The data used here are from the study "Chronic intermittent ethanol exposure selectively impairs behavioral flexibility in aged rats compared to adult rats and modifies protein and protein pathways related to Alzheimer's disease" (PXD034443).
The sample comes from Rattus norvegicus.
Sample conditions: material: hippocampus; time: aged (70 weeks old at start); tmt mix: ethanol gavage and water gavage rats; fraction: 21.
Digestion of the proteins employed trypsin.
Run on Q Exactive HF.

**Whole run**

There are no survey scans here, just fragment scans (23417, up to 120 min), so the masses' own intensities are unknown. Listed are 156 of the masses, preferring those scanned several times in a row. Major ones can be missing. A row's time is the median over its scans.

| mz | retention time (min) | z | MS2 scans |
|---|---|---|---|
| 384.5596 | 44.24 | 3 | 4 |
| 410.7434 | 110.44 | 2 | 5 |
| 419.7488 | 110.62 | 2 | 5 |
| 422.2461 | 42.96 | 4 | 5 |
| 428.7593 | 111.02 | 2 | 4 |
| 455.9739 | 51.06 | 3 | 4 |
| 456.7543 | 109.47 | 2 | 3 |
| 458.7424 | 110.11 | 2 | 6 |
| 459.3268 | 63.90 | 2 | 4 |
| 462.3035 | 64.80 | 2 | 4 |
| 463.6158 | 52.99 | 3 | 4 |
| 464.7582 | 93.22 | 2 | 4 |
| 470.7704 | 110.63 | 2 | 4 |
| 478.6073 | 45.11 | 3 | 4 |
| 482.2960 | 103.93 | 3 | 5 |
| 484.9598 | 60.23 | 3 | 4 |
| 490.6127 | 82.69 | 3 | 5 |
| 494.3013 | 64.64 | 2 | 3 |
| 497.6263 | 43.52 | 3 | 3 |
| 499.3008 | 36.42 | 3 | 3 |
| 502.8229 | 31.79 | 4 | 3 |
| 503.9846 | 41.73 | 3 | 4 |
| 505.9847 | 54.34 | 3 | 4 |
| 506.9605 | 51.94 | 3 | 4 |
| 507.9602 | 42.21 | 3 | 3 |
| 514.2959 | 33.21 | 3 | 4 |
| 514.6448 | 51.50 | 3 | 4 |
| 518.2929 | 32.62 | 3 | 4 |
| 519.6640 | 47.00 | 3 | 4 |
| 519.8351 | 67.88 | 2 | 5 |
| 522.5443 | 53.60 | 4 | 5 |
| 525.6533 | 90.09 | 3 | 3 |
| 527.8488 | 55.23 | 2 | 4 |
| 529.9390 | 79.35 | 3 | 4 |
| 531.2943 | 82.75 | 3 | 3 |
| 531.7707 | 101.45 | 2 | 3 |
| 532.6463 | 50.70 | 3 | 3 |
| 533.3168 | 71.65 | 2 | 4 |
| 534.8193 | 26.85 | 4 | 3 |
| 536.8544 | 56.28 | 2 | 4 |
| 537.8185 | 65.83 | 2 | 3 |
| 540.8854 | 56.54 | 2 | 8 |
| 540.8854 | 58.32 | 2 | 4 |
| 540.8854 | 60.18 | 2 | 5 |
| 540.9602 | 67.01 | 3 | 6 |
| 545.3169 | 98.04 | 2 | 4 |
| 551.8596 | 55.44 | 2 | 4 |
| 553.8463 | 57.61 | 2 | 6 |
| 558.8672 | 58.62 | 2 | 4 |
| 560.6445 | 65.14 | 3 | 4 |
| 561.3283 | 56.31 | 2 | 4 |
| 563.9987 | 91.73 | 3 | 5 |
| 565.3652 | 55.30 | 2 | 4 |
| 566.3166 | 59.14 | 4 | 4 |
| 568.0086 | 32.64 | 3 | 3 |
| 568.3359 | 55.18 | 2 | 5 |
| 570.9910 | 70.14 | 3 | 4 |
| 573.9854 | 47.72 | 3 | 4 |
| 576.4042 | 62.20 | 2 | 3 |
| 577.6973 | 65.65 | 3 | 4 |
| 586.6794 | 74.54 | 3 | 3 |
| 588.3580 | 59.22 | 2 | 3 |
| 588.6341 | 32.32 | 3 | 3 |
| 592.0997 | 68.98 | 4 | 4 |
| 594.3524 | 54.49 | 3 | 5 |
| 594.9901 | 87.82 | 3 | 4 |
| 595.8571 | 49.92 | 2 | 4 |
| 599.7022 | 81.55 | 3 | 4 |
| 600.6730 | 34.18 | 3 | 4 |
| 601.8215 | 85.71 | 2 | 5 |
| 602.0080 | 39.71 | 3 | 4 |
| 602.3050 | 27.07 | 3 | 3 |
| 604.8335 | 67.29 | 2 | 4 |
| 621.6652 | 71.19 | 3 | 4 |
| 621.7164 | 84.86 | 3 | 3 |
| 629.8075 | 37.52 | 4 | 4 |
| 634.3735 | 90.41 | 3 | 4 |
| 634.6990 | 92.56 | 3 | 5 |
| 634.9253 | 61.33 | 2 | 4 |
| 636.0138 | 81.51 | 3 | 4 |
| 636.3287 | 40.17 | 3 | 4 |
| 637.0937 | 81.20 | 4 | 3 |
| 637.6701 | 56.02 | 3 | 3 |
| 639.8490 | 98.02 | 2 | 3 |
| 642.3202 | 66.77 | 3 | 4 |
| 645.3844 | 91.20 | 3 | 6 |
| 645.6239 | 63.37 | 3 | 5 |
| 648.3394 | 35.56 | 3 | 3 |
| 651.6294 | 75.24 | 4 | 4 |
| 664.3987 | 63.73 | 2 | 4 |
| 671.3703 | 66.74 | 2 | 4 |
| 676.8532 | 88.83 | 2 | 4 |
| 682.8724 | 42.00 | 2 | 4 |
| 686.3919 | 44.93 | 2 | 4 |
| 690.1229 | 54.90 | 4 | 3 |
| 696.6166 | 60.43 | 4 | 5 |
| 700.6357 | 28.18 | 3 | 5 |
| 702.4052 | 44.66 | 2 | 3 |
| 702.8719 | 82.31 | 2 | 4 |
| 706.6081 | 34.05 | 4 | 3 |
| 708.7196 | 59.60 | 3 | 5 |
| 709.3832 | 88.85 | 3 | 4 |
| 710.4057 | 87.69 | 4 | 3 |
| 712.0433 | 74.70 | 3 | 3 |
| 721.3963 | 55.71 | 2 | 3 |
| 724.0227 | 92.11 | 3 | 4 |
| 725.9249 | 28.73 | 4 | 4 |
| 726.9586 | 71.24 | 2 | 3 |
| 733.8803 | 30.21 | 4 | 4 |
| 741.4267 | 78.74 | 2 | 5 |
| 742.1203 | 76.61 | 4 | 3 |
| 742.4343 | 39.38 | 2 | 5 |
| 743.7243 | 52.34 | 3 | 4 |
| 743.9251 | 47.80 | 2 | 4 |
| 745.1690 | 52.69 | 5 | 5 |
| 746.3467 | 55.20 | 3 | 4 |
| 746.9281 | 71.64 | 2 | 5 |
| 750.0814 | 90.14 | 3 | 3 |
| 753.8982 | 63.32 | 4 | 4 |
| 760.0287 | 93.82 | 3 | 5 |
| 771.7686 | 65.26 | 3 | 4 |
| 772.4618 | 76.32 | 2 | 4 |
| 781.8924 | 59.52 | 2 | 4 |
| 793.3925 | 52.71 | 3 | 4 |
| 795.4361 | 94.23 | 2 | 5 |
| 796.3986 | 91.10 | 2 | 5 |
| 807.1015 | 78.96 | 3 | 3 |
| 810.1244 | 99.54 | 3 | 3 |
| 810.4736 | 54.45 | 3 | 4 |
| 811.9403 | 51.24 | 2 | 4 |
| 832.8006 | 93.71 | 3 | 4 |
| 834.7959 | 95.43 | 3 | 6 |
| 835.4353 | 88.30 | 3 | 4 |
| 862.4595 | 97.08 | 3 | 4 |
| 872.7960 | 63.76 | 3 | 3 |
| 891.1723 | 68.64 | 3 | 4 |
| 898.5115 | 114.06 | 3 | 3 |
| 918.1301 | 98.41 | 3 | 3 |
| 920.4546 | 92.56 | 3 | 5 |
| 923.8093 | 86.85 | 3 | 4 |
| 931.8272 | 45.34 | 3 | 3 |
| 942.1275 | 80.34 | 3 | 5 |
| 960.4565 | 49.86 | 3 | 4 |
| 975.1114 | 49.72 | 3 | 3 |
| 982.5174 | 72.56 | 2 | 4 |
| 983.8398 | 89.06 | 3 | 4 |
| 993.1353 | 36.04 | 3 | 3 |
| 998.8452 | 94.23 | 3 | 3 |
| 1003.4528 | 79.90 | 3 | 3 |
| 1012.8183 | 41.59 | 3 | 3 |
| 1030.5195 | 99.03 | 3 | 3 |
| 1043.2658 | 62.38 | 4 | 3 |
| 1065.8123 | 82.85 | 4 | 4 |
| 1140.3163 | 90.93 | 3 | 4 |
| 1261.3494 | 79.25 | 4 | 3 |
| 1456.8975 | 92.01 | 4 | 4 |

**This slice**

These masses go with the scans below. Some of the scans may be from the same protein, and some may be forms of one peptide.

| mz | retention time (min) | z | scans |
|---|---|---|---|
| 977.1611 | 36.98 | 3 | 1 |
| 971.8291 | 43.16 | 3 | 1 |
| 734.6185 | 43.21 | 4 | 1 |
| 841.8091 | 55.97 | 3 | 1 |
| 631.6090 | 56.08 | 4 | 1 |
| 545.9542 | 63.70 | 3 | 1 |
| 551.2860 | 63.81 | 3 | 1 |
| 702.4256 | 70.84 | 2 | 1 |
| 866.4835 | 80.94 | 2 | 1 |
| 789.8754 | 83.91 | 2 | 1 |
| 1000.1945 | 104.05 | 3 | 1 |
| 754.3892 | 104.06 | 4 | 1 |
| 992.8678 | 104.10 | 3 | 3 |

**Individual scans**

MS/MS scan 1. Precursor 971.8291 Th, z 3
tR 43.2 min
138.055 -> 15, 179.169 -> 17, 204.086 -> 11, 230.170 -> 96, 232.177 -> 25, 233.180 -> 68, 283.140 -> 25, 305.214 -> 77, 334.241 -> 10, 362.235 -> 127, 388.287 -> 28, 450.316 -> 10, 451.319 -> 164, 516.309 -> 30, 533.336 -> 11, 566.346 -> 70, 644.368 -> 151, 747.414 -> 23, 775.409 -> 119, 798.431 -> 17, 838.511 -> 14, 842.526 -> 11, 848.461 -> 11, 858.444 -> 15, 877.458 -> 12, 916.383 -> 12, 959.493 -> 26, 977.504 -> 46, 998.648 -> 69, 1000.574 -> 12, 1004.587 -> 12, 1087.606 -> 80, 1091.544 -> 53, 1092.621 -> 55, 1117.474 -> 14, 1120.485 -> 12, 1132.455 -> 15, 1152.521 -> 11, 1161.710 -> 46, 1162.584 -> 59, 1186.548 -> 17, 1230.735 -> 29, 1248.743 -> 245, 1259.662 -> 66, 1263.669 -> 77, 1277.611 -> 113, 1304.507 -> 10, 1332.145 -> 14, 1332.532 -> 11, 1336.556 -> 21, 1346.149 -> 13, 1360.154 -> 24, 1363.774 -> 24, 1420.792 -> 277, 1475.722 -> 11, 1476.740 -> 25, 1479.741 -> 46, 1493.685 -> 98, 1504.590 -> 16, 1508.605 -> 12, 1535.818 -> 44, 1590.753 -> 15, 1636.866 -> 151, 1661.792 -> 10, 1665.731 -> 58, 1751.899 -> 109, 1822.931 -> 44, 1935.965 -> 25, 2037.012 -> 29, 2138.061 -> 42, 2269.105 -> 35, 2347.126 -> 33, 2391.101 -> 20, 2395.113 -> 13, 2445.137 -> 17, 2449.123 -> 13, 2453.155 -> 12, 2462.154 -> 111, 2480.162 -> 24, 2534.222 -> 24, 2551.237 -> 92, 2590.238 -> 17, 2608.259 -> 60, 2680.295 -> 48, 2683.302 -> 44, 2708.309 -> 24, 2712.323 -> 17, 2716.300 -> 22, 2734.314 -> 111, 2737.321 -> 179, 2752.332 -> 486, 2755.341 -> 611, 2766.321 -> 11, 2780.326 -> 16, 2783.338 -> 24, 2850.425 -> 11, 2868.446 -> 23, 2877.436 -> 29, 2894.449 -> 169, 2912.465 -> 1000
First choice: [+304.2071]-GPGQMTTNADTDGDSYK[+304.2071]DK[+304.2071], probability 0.99
Source protein: Beta-adducin (Add2, Q05764)
Explained peaks: y1 451.32, y2 566.35, y3 998.65, y4 1161.71, y5 1248.74, y6 1363.77, y7 1420.79, y8 1535.82, y9 1636.87, y10 1751.90, y11 1822.93, b1 362.24, b3 516.31, b4 644.37, b5 775.41, b7 977.50, b8 1091.54, b9 1162.58, b10 1277.61, b12 1493.69, b14 1665.73, y5-H2O 1230.74, y18-H2O 2534.22, b6-H2O 858.44, b7-H2O 959.49, b18-H2O 2445.14, a1 334.24, a5 747.41, internal PGQ 283.14, internal DSYK[+304.2071] 798.43, tag ion 305.21

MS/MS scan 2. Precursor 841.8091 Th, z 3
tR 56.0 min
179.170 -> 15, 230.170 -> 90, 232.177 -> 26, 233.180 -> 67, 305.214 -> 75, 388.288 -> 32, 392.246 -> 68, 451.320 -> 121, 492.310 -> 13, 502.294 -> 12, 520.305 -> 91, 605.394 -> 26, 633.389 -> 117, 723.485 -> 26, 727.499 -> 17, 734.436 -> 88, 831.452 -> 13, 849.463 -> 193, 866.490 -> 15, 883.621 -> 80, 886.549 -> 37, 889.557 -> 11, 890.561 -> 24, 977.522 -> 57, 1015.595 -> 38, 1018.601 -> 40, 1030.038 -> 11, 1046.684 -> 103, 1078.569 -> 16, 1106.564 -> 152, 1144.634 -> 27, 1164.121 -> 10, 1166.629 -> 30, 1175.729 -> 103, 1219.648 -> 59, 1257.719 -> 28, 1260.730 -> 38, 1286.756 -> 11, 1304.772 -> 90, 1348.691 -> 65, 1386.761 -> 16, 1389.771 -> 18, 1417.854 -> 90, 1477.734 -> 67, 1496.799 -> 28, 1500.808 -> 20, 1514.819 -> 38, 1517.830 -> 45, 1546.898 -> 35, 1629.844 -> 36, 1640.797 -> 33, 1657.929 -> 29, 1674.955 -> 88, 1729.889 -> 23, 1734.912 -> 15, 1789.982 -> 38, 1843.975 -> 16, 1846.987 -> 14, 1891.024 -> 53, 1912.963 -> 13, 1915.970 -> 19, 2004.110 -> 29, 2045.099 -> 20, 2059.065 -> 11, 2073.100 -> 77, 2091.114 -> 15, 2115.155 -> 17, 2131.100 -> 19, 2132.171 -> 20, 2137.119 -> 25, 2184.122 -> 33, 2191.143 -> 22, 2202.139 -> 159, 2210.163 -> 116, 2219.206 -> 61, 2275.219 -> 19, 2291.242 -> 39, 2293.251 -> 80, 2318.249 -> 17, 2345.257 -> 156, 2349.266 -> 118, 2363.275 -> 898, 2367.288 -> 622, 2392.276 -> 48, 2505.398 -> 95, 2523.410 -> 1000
First choice: [+304.2071]-SQLTDQELEEYK[+304.2071]K[+304.2071], probability 0.99
Source protein: Beta-adducin (Add2, Q05764)
Explained peaks: y1 451.32, y2 883.62, y3 1046.68, y4 1175.73, y5 1304.77, y6 1417.85, y7 1546.90, y8 1674.96, y9 1789.98, y10 1891.02, y11 2004.11, y12 2132.17, b1 392.25, b2 520.31, b3 633.39, b4 734.44, b5 849.46, b6 977.52, b7 1106.56, b8 1219.65, b9 1348.69, b10 1477.73, b11 1640.80, b12 2073.10, y5-H2O 1286.76, y8-NH3 1657.93, y12-NH3 2115.16, b2-H2O 502.29, b5-H2O 831.45, a2 492.31, a3 605.39, a7 1078.57, a12 2045.10, precursor 2523.41, tag ion 305.21

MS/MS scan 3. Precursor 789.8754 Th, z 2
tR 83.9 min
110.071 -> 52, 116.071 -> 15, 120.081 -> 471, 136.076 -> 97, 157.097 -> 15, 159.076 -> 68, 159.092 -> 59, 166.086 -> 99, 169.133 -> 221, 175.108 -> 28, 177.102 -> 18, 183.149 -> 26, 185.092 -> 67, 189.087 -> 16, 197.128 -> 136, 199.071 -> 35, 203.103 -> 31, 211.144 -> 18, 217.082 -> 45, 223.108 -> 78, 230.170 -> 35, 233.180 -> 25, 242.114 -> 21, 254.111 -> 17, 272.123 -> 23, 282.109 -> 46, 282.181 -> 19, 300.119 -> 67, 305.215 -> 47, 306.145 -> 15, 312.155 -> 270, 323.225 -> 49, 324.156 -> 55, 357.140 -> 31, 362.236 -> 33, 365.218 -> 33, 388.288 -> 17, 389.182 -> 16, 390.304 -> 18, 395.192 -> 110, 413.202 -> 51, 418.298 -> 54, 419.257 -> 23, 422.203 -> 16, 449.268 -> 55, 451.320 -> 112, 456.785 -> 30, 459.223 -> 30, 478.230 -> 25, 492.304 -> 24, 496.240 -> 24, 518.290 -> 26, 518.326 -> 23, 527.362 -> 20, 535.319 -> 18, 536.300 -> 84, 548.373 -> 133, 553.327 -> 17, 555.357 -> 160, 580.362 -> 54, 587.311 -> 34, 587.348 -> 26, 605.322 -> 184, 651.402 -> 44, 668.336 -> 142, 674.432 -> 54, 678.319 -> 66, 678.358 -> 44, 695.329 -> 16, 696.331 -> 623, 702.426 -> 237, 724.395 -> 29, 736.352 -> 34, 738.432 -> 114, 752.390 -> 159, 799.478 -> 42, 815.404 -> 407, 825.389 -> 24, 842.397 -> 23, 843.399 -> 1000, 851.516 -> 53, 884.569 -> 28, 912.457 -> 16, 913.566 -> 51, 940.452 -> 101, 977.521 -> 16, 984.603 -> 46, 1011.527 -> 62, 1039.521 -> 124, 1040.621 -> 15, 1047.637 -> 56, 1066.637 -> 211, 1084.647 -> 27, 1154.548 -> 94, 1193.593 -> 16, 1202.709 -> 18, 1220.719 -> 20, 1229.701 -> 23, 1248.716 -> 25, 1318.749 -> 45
First choice: [+304.2071]-GSSC[+57.0215]FPVDTTGF, probability 0.99
Source protein: Beta-adducin (Add2, Q05764)
Explained peaks: y1 166.09, y2 223.11, y3 324.16, y7 736.35, b1 362.24, b2 449.27, b3 536.30, b4 696.33, b5 843.40, b6 940.45, b7 1039.52, b8 1154.55, y3-H2O 306.15, b3-H2O 518.29, b4-H2O 678.32, b5-H2O 825.39, a4 668.34, a5 815.40, a6 912.46, a7 1011.53, internal PVD 312.16, internal PVDT 413.20, internal FPVD 459.22, F immonium 120.08, tag ion 305.22

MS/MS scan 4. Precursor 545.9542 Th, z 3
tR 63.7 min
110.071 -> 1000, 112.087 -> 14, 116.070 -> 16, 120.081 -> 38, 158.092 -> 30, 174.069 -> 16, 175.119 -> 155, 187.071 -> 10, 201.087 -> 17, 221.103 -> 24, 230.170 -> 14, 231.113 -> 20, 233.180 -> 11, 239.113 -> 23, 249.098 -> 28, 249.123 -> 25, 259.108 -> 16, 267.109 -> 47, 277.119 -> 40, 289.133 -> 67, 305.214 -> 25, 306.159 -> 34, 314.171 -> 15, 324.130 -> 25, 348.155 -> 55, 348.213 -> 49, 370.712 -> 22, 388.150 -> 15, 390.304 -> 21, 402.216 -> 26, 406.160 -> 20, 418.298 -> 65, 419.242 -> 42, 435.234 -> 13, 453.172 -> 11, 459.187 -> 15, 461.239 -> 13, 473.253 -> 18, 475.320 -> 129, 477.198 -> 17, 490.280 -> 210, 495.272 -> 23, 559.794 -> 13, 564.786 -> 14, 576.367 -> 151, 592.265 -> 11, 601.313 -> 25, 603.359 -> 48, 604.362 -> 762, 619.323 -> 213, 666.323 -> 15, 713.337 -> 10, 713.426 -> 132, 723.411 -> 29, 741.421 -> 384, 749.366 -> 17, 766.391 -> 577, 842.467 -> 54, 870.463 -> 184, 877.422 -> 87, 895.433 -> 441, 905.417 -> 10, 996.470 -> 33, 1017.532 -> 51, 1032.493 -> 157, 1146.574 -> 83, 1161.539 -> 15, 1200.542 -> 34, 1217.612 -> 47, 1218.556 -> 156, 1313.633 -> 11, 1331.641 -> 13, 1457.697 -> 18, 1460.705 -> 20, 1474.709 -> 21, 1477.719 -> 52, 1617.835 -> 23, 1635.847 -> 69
First choice: [+304.2071]-LGEHEFEALMR, probability 0.99
Source protein: Beta-adducin (Add2, Q05764)
Explained peaks: y1 175.12, y2 306.16, y3 419.24, y4 490.28, y5 619.32, y6 766.39, y7 895.43, y8 1032.49, y9 1161.54, y10 1218.56, b1 418.30, b2 475.32, b3 604.36, b4 741.42, b5 870.46, b6 1017.53, b7 1146.57, b8 1217.61, y1-NH3 158.09, y2-NH3 289.13, y3-NH3 402.22, y4-NH3 473.25, y5-H2O 601.31, y6-NH3 749.37, y7-H2O 877.42, y10-H2O 1200.54, b4-H2O 723.41, b7-H2O(2+) 564.79, a1 390.30, a3 576.37, a4 713.43, a5 842.47, precursor 1635.85, internal GE 187.07, internal EA 201.09, internal EH-CO 239.11, internal EH-H2O 249.10, internal EF-CO 249.12, internal EF-H2O 259.11, internal EH 267.11, internal EF 277.12, internal EAL 314.17, internal GEH 324.13, internal FEA 348.16, internal EFE-H2O 388.15, internal EFE 406.16, internal GEHE 453.17, internal FEAL 461.24, internal EFEA 477.20, H immonium 110.07, R-NH3 immonium 112.09, F immonium 120.08, tag ion 305.21

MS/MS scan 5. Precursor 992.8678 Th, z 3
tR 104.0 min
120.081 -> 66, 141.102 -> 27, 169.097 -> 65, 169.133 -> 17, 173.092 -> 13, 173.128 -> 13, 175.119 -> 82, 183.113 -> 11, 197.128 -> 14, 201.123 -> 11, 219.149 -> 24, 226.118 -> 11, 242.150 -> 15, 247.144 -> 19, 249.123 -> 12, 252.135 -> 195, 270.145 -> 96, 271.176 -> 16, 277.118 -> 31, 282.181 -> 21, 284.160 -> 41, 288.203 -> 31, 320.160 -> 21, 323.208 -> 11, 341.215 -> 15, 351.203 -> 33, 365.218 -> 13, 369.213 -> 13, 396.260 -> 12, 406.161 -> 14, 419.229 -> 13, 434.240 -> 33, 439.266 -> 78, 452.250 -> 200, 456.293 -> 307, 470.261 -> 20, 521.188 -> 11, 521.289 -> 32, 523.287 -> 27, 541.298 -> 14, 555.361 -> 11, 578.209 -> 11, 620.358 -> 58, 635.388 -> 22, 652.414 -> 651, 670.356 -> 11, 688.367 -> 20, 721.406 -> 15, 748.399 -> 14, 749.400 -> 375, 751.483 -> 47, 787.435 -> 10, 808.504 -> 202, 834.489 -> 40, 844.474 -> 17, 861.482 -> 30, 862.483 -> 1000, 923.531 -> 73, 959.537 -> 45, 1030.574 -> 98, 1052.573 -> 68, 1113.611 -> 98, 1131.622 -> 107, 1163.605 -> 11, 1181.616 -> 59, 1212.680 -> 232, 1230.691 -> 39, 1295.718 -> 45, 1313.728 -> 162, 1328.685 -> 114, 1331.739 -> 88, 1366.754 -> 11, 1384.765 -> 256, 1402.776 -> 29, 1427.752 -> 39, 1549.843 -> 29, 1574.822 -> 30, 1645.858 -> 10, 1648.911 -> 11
First choice: [+304.2071]-SEVEIPATVTAFVFEEDGVPVPALR, probability 0.99
Source protein: Beta-adducin (Add2, Q05764)
Explained peaks: y1 175.12, y2 288.20, y4 456.29, y5 555.36, y6 652.41, y7 751.48, y8 808.50, y9 923.53, y10 1052.57, y11 1181.62, y12 1328.69, y13 1427.75, y14 1574.82, y15 1645.86, b2 521.29, b3 620.36, b4 749.40, b5 862.48, b6 959.54, b7 1030.57, b8 1131.62, b9 1230.69, b10 1331.74, b11 1402.78, b12 1549.84, b13 1648.91, y2-NH3 271.18, y4-NH3 439.27, y6-NH3 635.39, y11-H2O 1163.61, b5-H2O 844.47, b8-H2O 1113.61, b9-H2O 1212.68, b10-H2O 1313.73, b11-H2O 1384.77, a4 721.41, a5 834.49, internal PA-CO 141.10, internal PA 169.10, internal VP-CO 169.13, internal AT 173.09, internal TV-CO 173.13, internal TV-H2O 183.11, internal VP 197.13, internal TV 201.12, internal FV-CO 219.15, internal FV 247.14, internal FE-CO 249.12, internal PAT-H2O 252.14, internal PAT 270.15, internal FE 277.12, internal IPA 282.18, internal TAF 320.16, internal PVPA 365.22, internal PATV 369.21, internal FEE 406.16, internal VTAF 419.23, internal PATVT 470.26, internal FEED 521.19, internal PATVTA 541.30, F immonium 120.08

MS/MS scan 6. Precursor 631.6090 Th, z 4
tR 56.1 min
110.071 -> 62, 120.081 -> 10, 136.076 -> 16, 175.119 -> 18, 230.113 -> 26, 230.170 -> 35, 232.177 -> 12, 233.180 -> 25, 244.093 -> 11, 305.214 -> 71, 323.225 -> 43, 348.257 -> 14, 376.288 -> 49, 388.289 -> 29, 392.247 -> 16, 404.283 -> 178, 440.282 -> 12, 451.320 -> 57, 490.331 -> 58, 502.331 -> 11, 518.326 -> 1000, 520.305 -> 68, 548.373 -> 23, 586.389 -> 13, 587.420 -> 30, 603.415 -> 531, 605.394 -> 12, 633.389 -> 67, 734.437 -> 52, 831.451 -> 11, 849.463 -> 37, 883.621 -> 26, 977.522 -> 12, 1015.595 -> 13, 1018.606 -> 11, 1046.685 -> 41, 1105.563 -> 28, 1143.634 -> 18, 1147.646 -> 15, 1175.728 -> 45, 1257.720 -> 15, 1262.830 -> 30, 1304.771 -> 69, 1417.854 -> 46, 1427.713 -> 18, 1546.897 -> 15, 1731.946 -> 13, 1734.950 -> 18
The same neutral mass as scan 2, in a different charge state and at about the same time. Shared peaks include scan 2's b6, y1, y2, y3, y4, y5, y6 and y7.
First choice: [+304.2071]-SQLTDQELEEYK[+304.2071]K[+304.2071], probability 0.99
Source protein: Beta-adducin (Add2, Q05764)
Explained peaks: y1 451.32, y2 883.62, y3 1046.69, y4 1175.73, y5 1304.77, y6 1417.85, y7 1546.90, b1 392.25, b2 520.31, b3 633.39, b4 734.44, b5 849.46, b6 977.52, b5-H2O 831.45, a3 605.39, Y immonium 136.08, tag ion 305.21

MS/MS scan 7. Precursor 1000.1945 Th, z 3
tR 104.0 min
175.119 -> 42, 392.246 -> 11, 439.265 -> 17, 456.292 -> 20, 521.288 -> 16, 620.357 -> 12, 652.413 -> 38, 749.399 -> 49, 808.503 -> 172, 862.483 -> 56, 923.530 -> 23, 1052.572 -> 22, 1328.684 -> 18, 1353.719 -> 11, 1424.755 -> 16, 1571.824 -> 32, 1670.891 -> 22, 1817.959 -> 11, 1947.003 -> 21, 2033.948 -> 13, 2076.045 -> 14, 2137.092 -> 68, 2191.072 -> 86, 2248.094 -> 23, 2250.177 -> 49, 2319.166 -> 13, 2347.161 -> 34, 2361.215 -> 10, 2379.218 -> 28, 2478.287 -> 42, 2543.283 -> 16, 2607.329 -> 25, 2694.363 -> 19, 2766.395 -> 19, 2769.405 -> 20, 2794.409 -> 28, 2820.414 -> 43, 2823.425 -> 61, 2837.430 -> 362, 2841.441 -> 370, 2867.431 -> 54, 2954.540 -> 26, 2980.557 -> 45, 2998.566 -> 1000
First choice: unassigned

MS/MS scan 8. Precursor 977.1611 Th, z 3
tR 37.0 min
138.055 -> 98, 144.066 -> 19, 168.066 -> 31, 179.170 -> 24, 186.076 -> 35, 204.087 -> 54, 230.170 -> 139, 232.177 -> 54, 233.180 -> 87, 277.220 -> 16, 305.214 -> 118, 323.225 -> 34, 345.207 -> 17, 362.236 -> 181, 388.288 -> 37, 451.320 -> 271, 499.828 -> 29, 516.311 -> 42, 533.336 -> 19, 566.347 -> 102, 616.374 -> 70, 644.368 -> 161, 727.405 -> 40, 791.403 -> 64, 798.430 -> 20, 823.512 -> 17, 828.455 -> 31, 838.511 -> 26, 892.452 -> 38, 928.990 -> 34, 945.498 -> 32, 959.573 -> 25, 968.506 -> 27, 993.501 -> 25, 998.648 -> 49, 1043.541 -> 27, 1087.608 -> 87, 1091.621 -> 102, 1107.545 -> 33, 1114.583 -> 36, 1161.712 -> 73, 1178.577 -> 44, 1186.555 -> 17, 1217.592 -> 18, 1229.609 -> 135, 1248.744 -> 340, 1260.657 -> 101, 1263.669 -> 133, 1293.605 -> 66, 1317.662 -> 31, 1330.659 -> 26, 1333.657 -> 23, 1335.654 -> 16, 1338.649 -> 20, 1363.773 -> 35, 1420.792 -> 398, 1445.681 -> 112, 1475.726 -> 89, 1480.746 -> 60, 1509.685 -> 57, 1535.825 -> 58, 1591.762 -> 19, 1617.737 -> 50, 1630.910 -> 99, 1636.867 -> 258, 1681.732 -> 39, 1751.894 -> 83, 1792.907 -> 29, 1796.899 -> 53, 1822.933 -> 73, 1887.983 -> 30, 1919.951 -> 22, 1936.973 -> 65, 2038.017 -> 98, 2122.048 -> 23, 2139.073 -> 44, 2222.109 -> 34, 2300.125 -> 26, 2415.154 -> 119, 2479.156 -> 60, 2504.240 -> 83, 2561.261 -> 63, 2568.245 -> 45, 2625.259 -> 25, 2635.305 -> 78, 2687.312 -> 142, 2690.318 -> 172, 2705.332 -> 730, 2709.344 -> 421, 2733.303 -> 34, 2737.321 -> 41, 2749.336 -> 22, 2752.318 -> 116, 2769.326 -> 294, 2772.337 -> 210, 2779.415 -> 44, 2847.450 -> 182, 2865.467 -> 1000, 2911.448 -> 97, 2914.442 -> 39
Compared with scan 1, the neutral mass is about 16.00 Da heavier. The peaks in common include scan 1's y4, y5, y6, y7, y8, y9, y10 and y11. Shifted by that mass: scan 1's b5 to 791.40, b7 to 993.50, b8 to 1107.55, b9 to 1178.58, b10 to 1293.61.
First choice: [+304.2071]-GPGQM[+15.9949]TTNADTDGDSYK[+304.2071]DK[+304.2071], probability 0.99
Source protein: Beta-adducin (Add2, Q05764)
Explained peaks: y1 451.32, y2 566.35, y3 998.65, y3(2+) 499.83, y4 1161.71, y5 1248.74, y6 1363.77, y7 1420.79, y8 1535.83, y9 1636.87, y10 1751.89, y11 1822.93, y12 1936.97, y13 2038.02, y14 2139.07, y18 2568.25, b1 362.24, b3 516.31, b4 644.37, b5 791.40, b6 892.45, b7 993.50, b8 1107.55, b9 1178.58, b10 1293.61, b12 1509.69, b14 1681.73, b18 2479.16, y12-NH3 1919.95, y14-NH3 2122.05, y15-CH4SO 2222.11, y18-CH4SO 2504.24, b5-CH4SO 727.41, b6-CH4SO 828.46, b8-CH4SO 1043.54, b9-CH4SO 1114.58, b10-CH4SO 1229.61, b11-CH4SO 1330.66, b12-CH4SO 1445.68, b14-CH4SO 1617.74, b17-CH4SO 2300.13, b18-CH4SO 2415.15, a4 616.37, internal DSYK[+304.2071] 798.43, tag ion 305.21

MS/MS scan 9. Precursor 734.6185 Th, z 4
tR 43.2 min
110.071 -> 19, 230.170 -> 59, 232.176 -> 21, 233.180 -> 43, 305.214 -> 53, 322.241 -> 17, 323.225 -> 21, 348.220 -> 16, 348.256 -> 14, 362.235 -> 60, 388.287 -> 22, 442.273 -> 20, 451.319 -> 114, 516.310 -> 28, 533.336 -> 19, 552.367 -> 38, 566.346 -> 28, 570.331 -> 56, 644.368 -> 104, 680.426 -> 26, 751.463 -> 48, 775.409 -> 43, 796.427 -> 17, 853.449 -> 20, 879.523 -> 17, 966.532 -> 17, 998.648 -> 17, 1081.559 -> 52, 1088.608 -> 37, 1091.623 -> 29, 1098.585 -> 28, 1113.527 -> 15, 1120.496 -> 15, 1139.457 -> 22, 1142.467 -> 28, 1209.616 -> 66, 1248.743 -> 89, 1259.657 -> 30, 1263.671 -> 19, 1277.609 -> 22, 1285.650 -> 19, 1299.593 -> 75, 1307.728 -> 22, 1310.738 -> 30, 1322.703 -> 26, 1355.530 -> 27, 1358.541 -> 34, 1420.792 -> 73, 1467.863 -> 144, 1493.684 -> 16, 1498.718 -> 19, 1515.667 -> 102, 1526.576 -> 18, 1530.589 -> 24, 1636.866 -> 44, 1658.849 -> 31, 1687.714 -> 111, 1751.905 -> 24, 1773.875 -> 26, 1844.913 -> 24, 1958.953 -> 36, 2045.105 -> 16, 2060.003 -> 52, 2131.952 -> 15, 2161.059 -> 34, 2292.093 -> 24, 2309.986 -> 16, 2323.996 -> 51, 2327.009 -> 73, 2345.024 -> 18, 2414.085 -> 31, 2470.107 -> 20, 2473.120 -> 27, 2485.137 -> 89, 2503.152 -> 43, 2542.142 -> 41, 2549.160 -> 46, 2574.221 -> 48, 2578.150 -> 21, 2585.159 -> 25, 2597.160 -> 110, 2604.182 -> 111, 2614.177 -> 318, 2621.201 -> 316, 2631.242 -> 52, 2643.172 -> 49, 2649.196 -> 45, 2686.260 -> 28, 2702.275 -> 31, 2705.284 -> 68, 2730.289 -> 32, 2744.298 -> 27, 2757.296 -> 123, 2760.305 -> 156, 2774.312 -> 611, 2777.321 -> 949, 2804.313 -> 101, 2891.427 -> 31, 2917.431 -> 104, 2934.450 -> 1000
Relative to scan 1, the neutral mass is about 21.98 Da heavier. Recurring here: scan 1's b4, b5, y1, y2, y3, y5, y7 and y9. Shifted by that mass: that scan's b10 to 1299.59, b12 to 1515.67, b14 to 1687.71, y10 to 1773.88, y11 to 1844.91.
First choice: [+304.2071]-GPGQMTTNADTDGDSYK[+304.2071]DK[+304.2071] + a sodium ion in place of a proton (+21.982 Da) (site open), probability 0.90
Source protein: Beta-adducin (Add2, Q05764)
Explained peaks: y1 451.32, y2 566.35, y3 998.65, y5 1248.74, y7 1420.79, y9 1636.87, y10 1773.88, y11 1844.91, y12 1958.95, y13 2060.00, y14 2161.06, y15 2292.09, y18 2574.22, b1 362.24, b3 516.31, b4 644.37, b5 775.41, b10 1299.59, b12 1515.67, b14 1687.71, b18 2485.14, tag ion 305.21

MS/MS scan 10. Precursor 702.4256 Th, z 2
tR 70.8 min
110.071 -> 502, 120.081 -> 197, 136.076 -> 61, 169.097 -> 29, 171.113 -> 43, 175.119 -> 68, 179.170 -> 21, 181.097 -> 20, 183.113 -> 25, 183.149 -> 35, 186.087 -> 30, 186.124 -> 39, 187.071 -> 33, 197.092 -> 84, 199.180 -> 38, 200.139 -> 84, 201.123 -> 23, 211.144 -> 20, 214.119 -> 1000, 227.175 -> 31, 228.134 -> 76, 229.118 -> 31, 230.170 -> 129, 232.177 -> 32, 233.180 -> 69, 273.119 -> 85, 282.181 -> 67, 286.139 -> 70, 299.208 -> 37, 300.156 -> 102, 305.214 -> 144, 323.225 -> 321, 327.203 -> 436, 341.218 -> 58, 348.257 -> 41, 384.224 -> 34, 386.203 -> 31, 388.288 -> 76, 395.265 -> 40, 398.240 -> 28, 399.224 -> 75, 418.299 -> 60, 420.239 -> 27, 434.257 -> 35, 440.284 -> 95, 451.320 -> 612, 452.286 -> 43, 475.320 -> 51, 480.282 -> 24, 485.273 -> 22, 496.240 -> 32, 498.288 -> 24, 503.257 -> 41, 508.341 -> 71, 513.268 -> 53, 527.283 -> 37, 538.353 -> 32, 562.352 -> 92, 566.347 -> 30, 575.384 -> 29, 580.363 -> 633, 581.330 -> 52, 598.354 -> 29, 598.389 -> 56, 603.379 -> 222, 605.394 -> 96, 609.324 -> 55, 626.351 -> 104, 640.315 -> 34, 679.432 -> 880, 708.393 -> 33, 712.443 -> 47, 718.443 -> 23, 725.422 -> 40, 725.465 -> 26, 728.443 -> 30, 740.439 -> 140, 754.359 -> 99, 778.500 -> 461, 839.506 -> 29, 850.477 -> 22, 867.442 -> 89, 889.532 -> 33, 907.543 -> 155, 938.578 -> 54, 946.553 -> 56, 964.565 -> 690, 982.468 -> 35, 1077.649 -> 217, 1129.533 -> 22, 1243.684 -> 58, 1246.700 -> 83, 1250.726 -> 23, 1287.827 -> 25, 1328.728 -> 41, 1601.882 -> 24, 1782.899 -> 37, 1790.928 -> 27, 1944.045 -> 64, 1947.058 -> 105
First choice: VNILGEVVEK[+304.2071], probability 0.99
Source protein: Beta-adducin (Add2, Q05764)
Explained peaks: y1 451.32, y2 580.36, y3 679.43, y4 778.50, y5 907.54, y6 964.57, y7 1077.65, b2 214.12, b3 327.20, b4 440.28, b6 626.35, b7 725.42, y2-H2O 562.35, y5-H2O 889.53, y6-H2O 946.55, b2-NH3 197.09, b5-NH3 480.28, b6-NH3 609.32, b7-NH3 708.39, a2 186.12, a3 299.21, a6 598.35, internal LG 171.11, internal GE 187.07, internal IL-CO 199.18, internal NI-CO 200.14, internal EV-CO 201.12, internal IL 227.18, internal NI 228.13, internal EV 229.12, internal GEV 286.14, internal LGE 300.16, internal NIL 341.22, internal NILG 398.24, internal LGEV 399.22, tag ion 305.21

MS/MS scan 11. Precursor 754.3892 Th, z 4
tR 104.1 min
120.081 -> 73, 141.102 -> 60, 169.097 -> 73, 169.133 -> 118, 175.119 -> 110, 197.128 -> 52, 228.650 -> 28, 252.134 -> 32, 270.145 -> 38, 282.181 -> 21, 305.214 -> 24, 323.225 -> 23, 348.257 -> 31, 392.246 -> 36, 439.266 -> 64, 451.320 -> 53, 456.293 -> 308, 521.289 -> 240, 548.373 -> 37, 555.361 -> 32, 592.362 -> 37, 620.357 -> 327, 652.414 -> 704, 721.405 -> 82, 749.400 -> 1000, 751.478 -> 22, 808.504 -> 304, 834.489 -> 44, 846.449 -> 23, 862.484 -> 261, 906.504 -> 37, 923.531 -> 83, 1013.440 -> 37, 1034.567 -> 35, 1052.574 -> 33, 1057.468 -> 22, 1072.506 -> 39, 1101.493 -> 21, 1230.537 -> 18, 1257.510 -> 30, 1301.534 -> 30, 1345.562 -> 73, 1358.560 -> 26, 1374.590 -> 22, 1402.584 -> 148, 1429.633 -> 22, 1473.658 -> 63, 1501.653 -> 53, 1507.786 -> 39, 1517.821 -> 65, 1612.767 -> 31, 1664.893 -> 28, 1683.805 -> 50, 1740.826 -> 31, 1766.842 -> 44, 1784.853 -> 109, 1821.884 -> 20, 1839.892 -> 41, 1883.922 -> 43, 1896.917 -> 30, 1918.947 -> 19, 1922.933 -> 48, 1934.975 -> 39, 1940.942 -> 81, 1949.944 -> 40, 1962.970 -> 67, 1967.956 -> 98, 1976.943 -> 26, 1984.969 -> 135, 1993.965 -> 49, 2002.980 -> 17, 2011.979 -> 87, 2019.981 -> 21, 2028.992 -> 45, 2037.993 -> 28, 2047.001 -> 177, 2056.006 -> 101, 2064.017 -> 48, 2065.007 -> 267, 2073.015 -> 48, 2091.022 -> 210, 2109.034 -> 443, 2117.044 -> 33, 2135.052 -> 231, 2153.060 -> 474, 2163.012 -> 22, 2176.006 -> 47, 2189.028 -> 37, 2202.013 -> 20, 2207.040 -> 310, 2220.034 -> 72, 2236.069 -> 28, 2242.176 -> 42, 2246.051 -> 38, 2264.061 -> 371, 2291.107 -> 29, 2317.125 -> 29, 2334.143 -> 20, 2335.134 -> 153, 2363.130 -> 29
Relative to scan 5, the neutral mass is about 37.95 Da heavier. Recurring here: that scan's y1, y4, y5, y6, y7, y8, y9 and y10. Moved by the same mass: scan 5's y14 to 1612.77, y15 to 1683.81.
First choice: [+304.2071]-SEVEIPATVTAFVFEEDGVPVPALR with a calcium ion in place of two protons (+37.947 Da) (unlocalised), probability 0.90
Source protein: Beta-adducin (Add2, Q05764)
Explained peaks: y1 175.12, y4 456.29, y4(2+) 228.65, y5 555.36, y6 652.41, y7 751.48, y8 808.50, y9 923.53, y10 1052.57, y14 1612.77, y15 1683.81, y16 1784.85, y17 1883.92, y18 1984.97, y19 2056.01, y20 2153.06, b1 392.25, b2 521.29, b3 620.36, b4 749.40, b5 862.48, b15 1962.97, b17 2207.04, b18 2264.06, b19 2363.13, y4-NH3 439.27, y9-NH3 906.50, y10-H2O 1034.57, y16-H2O 1766.84, y18-NH3 1967.96, y19-H2O 2037.99, y20-H2O 2135.05, b17-H2O 2189.03, b18-H2O 2246.05, a3 592.36, a4 721.41, a5 834.49, a15 1934.98, a18 2236.07, a19 2335.13, internal PA-CO 141.10, internal PA 169.10, internal VP-CO 169.13, internal VP 197.13, internal PAT-H2O 252.13, internal PAT 270.15, internal IPA 282.18, F immonium 120.08, tag ion 305.21

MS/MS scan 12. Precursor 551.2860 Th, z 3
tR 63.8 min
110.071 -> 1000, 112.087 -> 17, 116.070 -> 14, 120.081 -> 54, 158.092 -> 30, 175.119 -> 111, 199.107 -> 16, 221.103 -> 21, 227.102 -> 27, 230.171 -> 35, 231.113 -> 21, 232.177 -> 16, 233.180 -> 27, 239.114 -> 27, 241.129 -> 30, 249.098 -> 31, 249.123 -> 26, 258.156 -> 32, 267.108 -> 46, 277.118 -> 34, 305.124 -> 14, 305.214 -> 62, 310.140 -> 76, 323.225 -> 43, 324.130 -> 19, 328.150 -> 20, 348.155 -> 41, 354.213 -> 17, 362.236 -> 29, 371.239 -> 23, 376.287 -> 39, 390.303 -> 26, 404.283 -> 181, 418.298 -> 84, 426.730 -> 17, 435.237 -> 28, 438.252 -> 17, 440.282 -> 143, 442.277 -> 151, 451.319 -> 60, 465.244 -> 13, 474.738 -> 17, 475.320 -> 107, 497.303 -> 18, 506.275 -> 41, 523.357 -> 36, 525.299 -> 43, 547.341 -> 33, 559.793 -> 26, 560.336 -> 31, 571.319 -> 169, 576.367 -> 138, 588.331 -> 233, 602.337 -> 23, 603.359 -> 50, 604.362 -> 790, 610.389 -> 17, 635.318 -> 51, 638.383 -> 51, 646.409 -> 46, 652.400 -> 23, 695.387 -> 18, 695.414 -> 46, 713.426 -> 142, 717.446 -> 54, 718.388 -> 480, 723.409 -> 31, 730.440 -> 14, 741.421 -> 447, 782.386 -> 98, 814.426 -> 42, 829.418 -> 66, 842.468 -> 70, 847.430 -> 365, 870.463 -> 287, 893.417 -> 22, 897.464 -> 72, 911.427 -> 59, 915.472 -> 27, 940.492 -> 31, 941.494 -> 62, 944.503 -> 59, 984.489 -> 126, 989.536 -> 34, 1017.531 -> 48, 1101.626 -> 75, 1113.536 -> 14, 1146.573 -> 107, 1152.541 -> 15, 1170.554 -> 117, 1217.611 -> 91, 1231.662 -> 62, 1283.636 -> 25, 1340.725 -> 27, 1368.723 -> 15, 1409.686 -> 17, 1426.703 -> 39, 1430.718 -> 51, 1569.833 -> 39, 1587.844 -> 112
Compared with scan 4, the neutral mass is about 16.00 Da heavier. Recurring here: scan 4's b2, b3, b4, b5, b6, b7, b8 and y1. Moved by the same mass: scan 4's y3 to 435.24, y4 to 506.28, y5 to 635.32, y6 to 782.39, y7 to 911.43.
First choice: [+304.2071]-LGEHEFEALM[+15.9949]R, probability 0.99
Source protein: Beta-adducin (Add2, Q05764)
Explained peaks: y1 175.12, y3 435.24, y4 506.28, y5 635.32, y6 782.39, y7 911.43, b1 418.30, b2 475.32, b3 604.36, b4 741.42, b5 870.46, b6 1017.53, b7 1146.57, b8 1217.61, y1-NH3 158.09, y2-CH4SO 258.16, y2-NH3 305.12, y3-CH4SO 371.24, y4-CH4SO 442.28, y5-CH4SO 571.32, y6-CH4SO 718.39, y7-CH4SO 847.43, y7-H2O 893.42, y8-CH4SO 984.49, y9-CH4SO 1113.54, y10-CH4SO 1170.55, b4-H2O 723.41, b5-H2O(2+) 426.73, a1 390.30, a3 576.37, a4 713.43, a5 842.47, a6 989.54, internal EH-CO 239.11, internal EH-H2O 249.10, internal EF-CO 249.12, internal EH 267.11, internal EF 277.12, internal GEH 324.13, internal FEA 348.16, H immonium 110.07, R-NH3 immonium 112.09, F immonium 120.08, tag ion 305.21

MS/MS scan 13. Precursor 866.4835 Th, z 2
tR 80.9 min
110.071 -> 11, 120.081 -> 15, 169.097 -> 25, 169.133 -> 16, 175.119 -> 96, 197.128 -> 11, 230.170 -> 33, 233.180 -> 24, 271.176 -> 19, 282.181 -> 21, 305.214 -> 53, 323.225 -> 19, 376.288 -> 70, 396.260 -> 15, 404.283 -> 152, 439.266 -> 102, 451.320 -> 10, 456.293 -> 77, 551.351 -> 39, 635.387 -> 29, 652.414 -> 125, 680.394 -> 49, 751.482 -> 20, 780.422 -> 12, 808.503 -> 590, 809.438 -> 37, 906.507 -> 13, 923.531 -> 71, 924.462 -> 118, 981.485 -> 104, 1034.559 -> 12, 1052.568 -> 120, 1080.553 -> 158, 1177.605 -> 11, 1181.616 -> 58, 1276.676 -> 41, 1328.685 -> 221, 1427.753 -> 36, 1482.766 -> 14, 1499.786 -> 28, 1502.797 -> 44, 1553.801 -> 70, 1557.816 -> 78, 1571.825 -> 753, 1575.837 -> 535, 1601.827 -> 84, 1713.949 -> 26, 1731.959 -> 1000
Against scan 5, this peptide measures about 1244.63 Da lighter. The peaks in common include scan 5's y4, y6, y7, y8, y9, y10, y11 and y12. Shifted by that mass: that scan's b13 to 404.28 (b1 here).
First choice: [+304.2071]-VFEEDGVPVPALR, probability 0.99
Source protein: Beta-adducin (Add2, Q05764)
Explained peaks: y1 175.12, y4 456.29, y6 652.41, y7 751.48, y8 808.50, y9 923.53, y10 1052.57, y11 1181.62, y12 1328.69, b1 404.28, b2 551.35, b3 680.39, b4 809.44, b5 924.46, b6 981.49, b7 1080.55, b8 1177.61, b9 1276.68, y2-NH3 271.18, y4-NH3 439.27, y6-NH3 635.39, y9-NH3 906.51, y10-H2O 1034.56, a1 376.29, precursor 1731.96, internal PA 169.10, internal VP-CO 169.13, internal VP 197.13, internal PAL 282.18, F immonium 120.08, tag ion 305.21

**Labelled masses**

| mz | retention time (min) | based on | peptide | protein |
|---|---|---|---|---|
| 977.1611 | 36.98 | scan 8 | [+304.2071]-GPGQM[+15.9949]TTNADTDGDSYK[+304.2071]DK[+304.2071] | Add2 |
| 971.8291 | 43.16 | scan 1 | [+304.2071]-GPGQMTTNADTDGDSYK[+304.2071]DK[+304.2071] | Add2 |
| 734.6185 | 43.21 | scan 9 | [+304.2071]-GPGQMTTNADTDGDSYK[+304.2071]DK[+304.2071] + a sodium ion in place of a proton (+21.982 Da) (site open) | Add2 |
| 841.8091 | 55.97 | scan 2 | [+304.2071]-SQLTDQELEEYK[+304.2071]K[+304.2071] | Add2 |
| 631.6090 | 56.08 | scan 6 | [+304.2071]-SQLTDQELEEYK[+304.2071]K[+304.2071] | Add2 |
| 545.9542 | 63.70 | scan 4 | [+304.2071]-LGEHEFEALMR | Add2 |
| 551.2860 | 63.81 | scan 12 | [+304.2071]-LGEHEFEALM[+15.9949]R | Add2 |
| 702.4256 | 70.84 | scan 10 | VNILGEVVEK[+304.2071] | Add2 |
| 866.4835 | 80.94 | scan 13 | [+304.2071]-VFEEDGVPVPALR | Add2 |
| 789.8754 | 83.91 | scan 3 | [+304.2071]-GSSC[+57.0215]FPVDTTGF | Add2 |
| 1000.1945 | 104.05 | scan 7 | unlabelled | - |
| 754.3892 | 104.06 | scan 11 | [+304.2071]-SEVEIPATVTAFVFEEDGVPVPALR with a calcium ion in place of two protons (+37.947 Da); the site is not settled | Add2 |
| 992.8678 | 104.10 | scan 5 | [+304.2071]-SEVEIPATVTAFVFEEDGVPVPALR | Add2 |

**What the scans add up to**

- Scans 1, 2, 3, 4, 5, 6, 8, 9, 10, 11, 12 and 13: 7 peptides of Beta-adducin (Add2, Q05764). These scans cover residues 188-209, 360-370, 396-420, 558-570 and 664-682 of its 725 residues.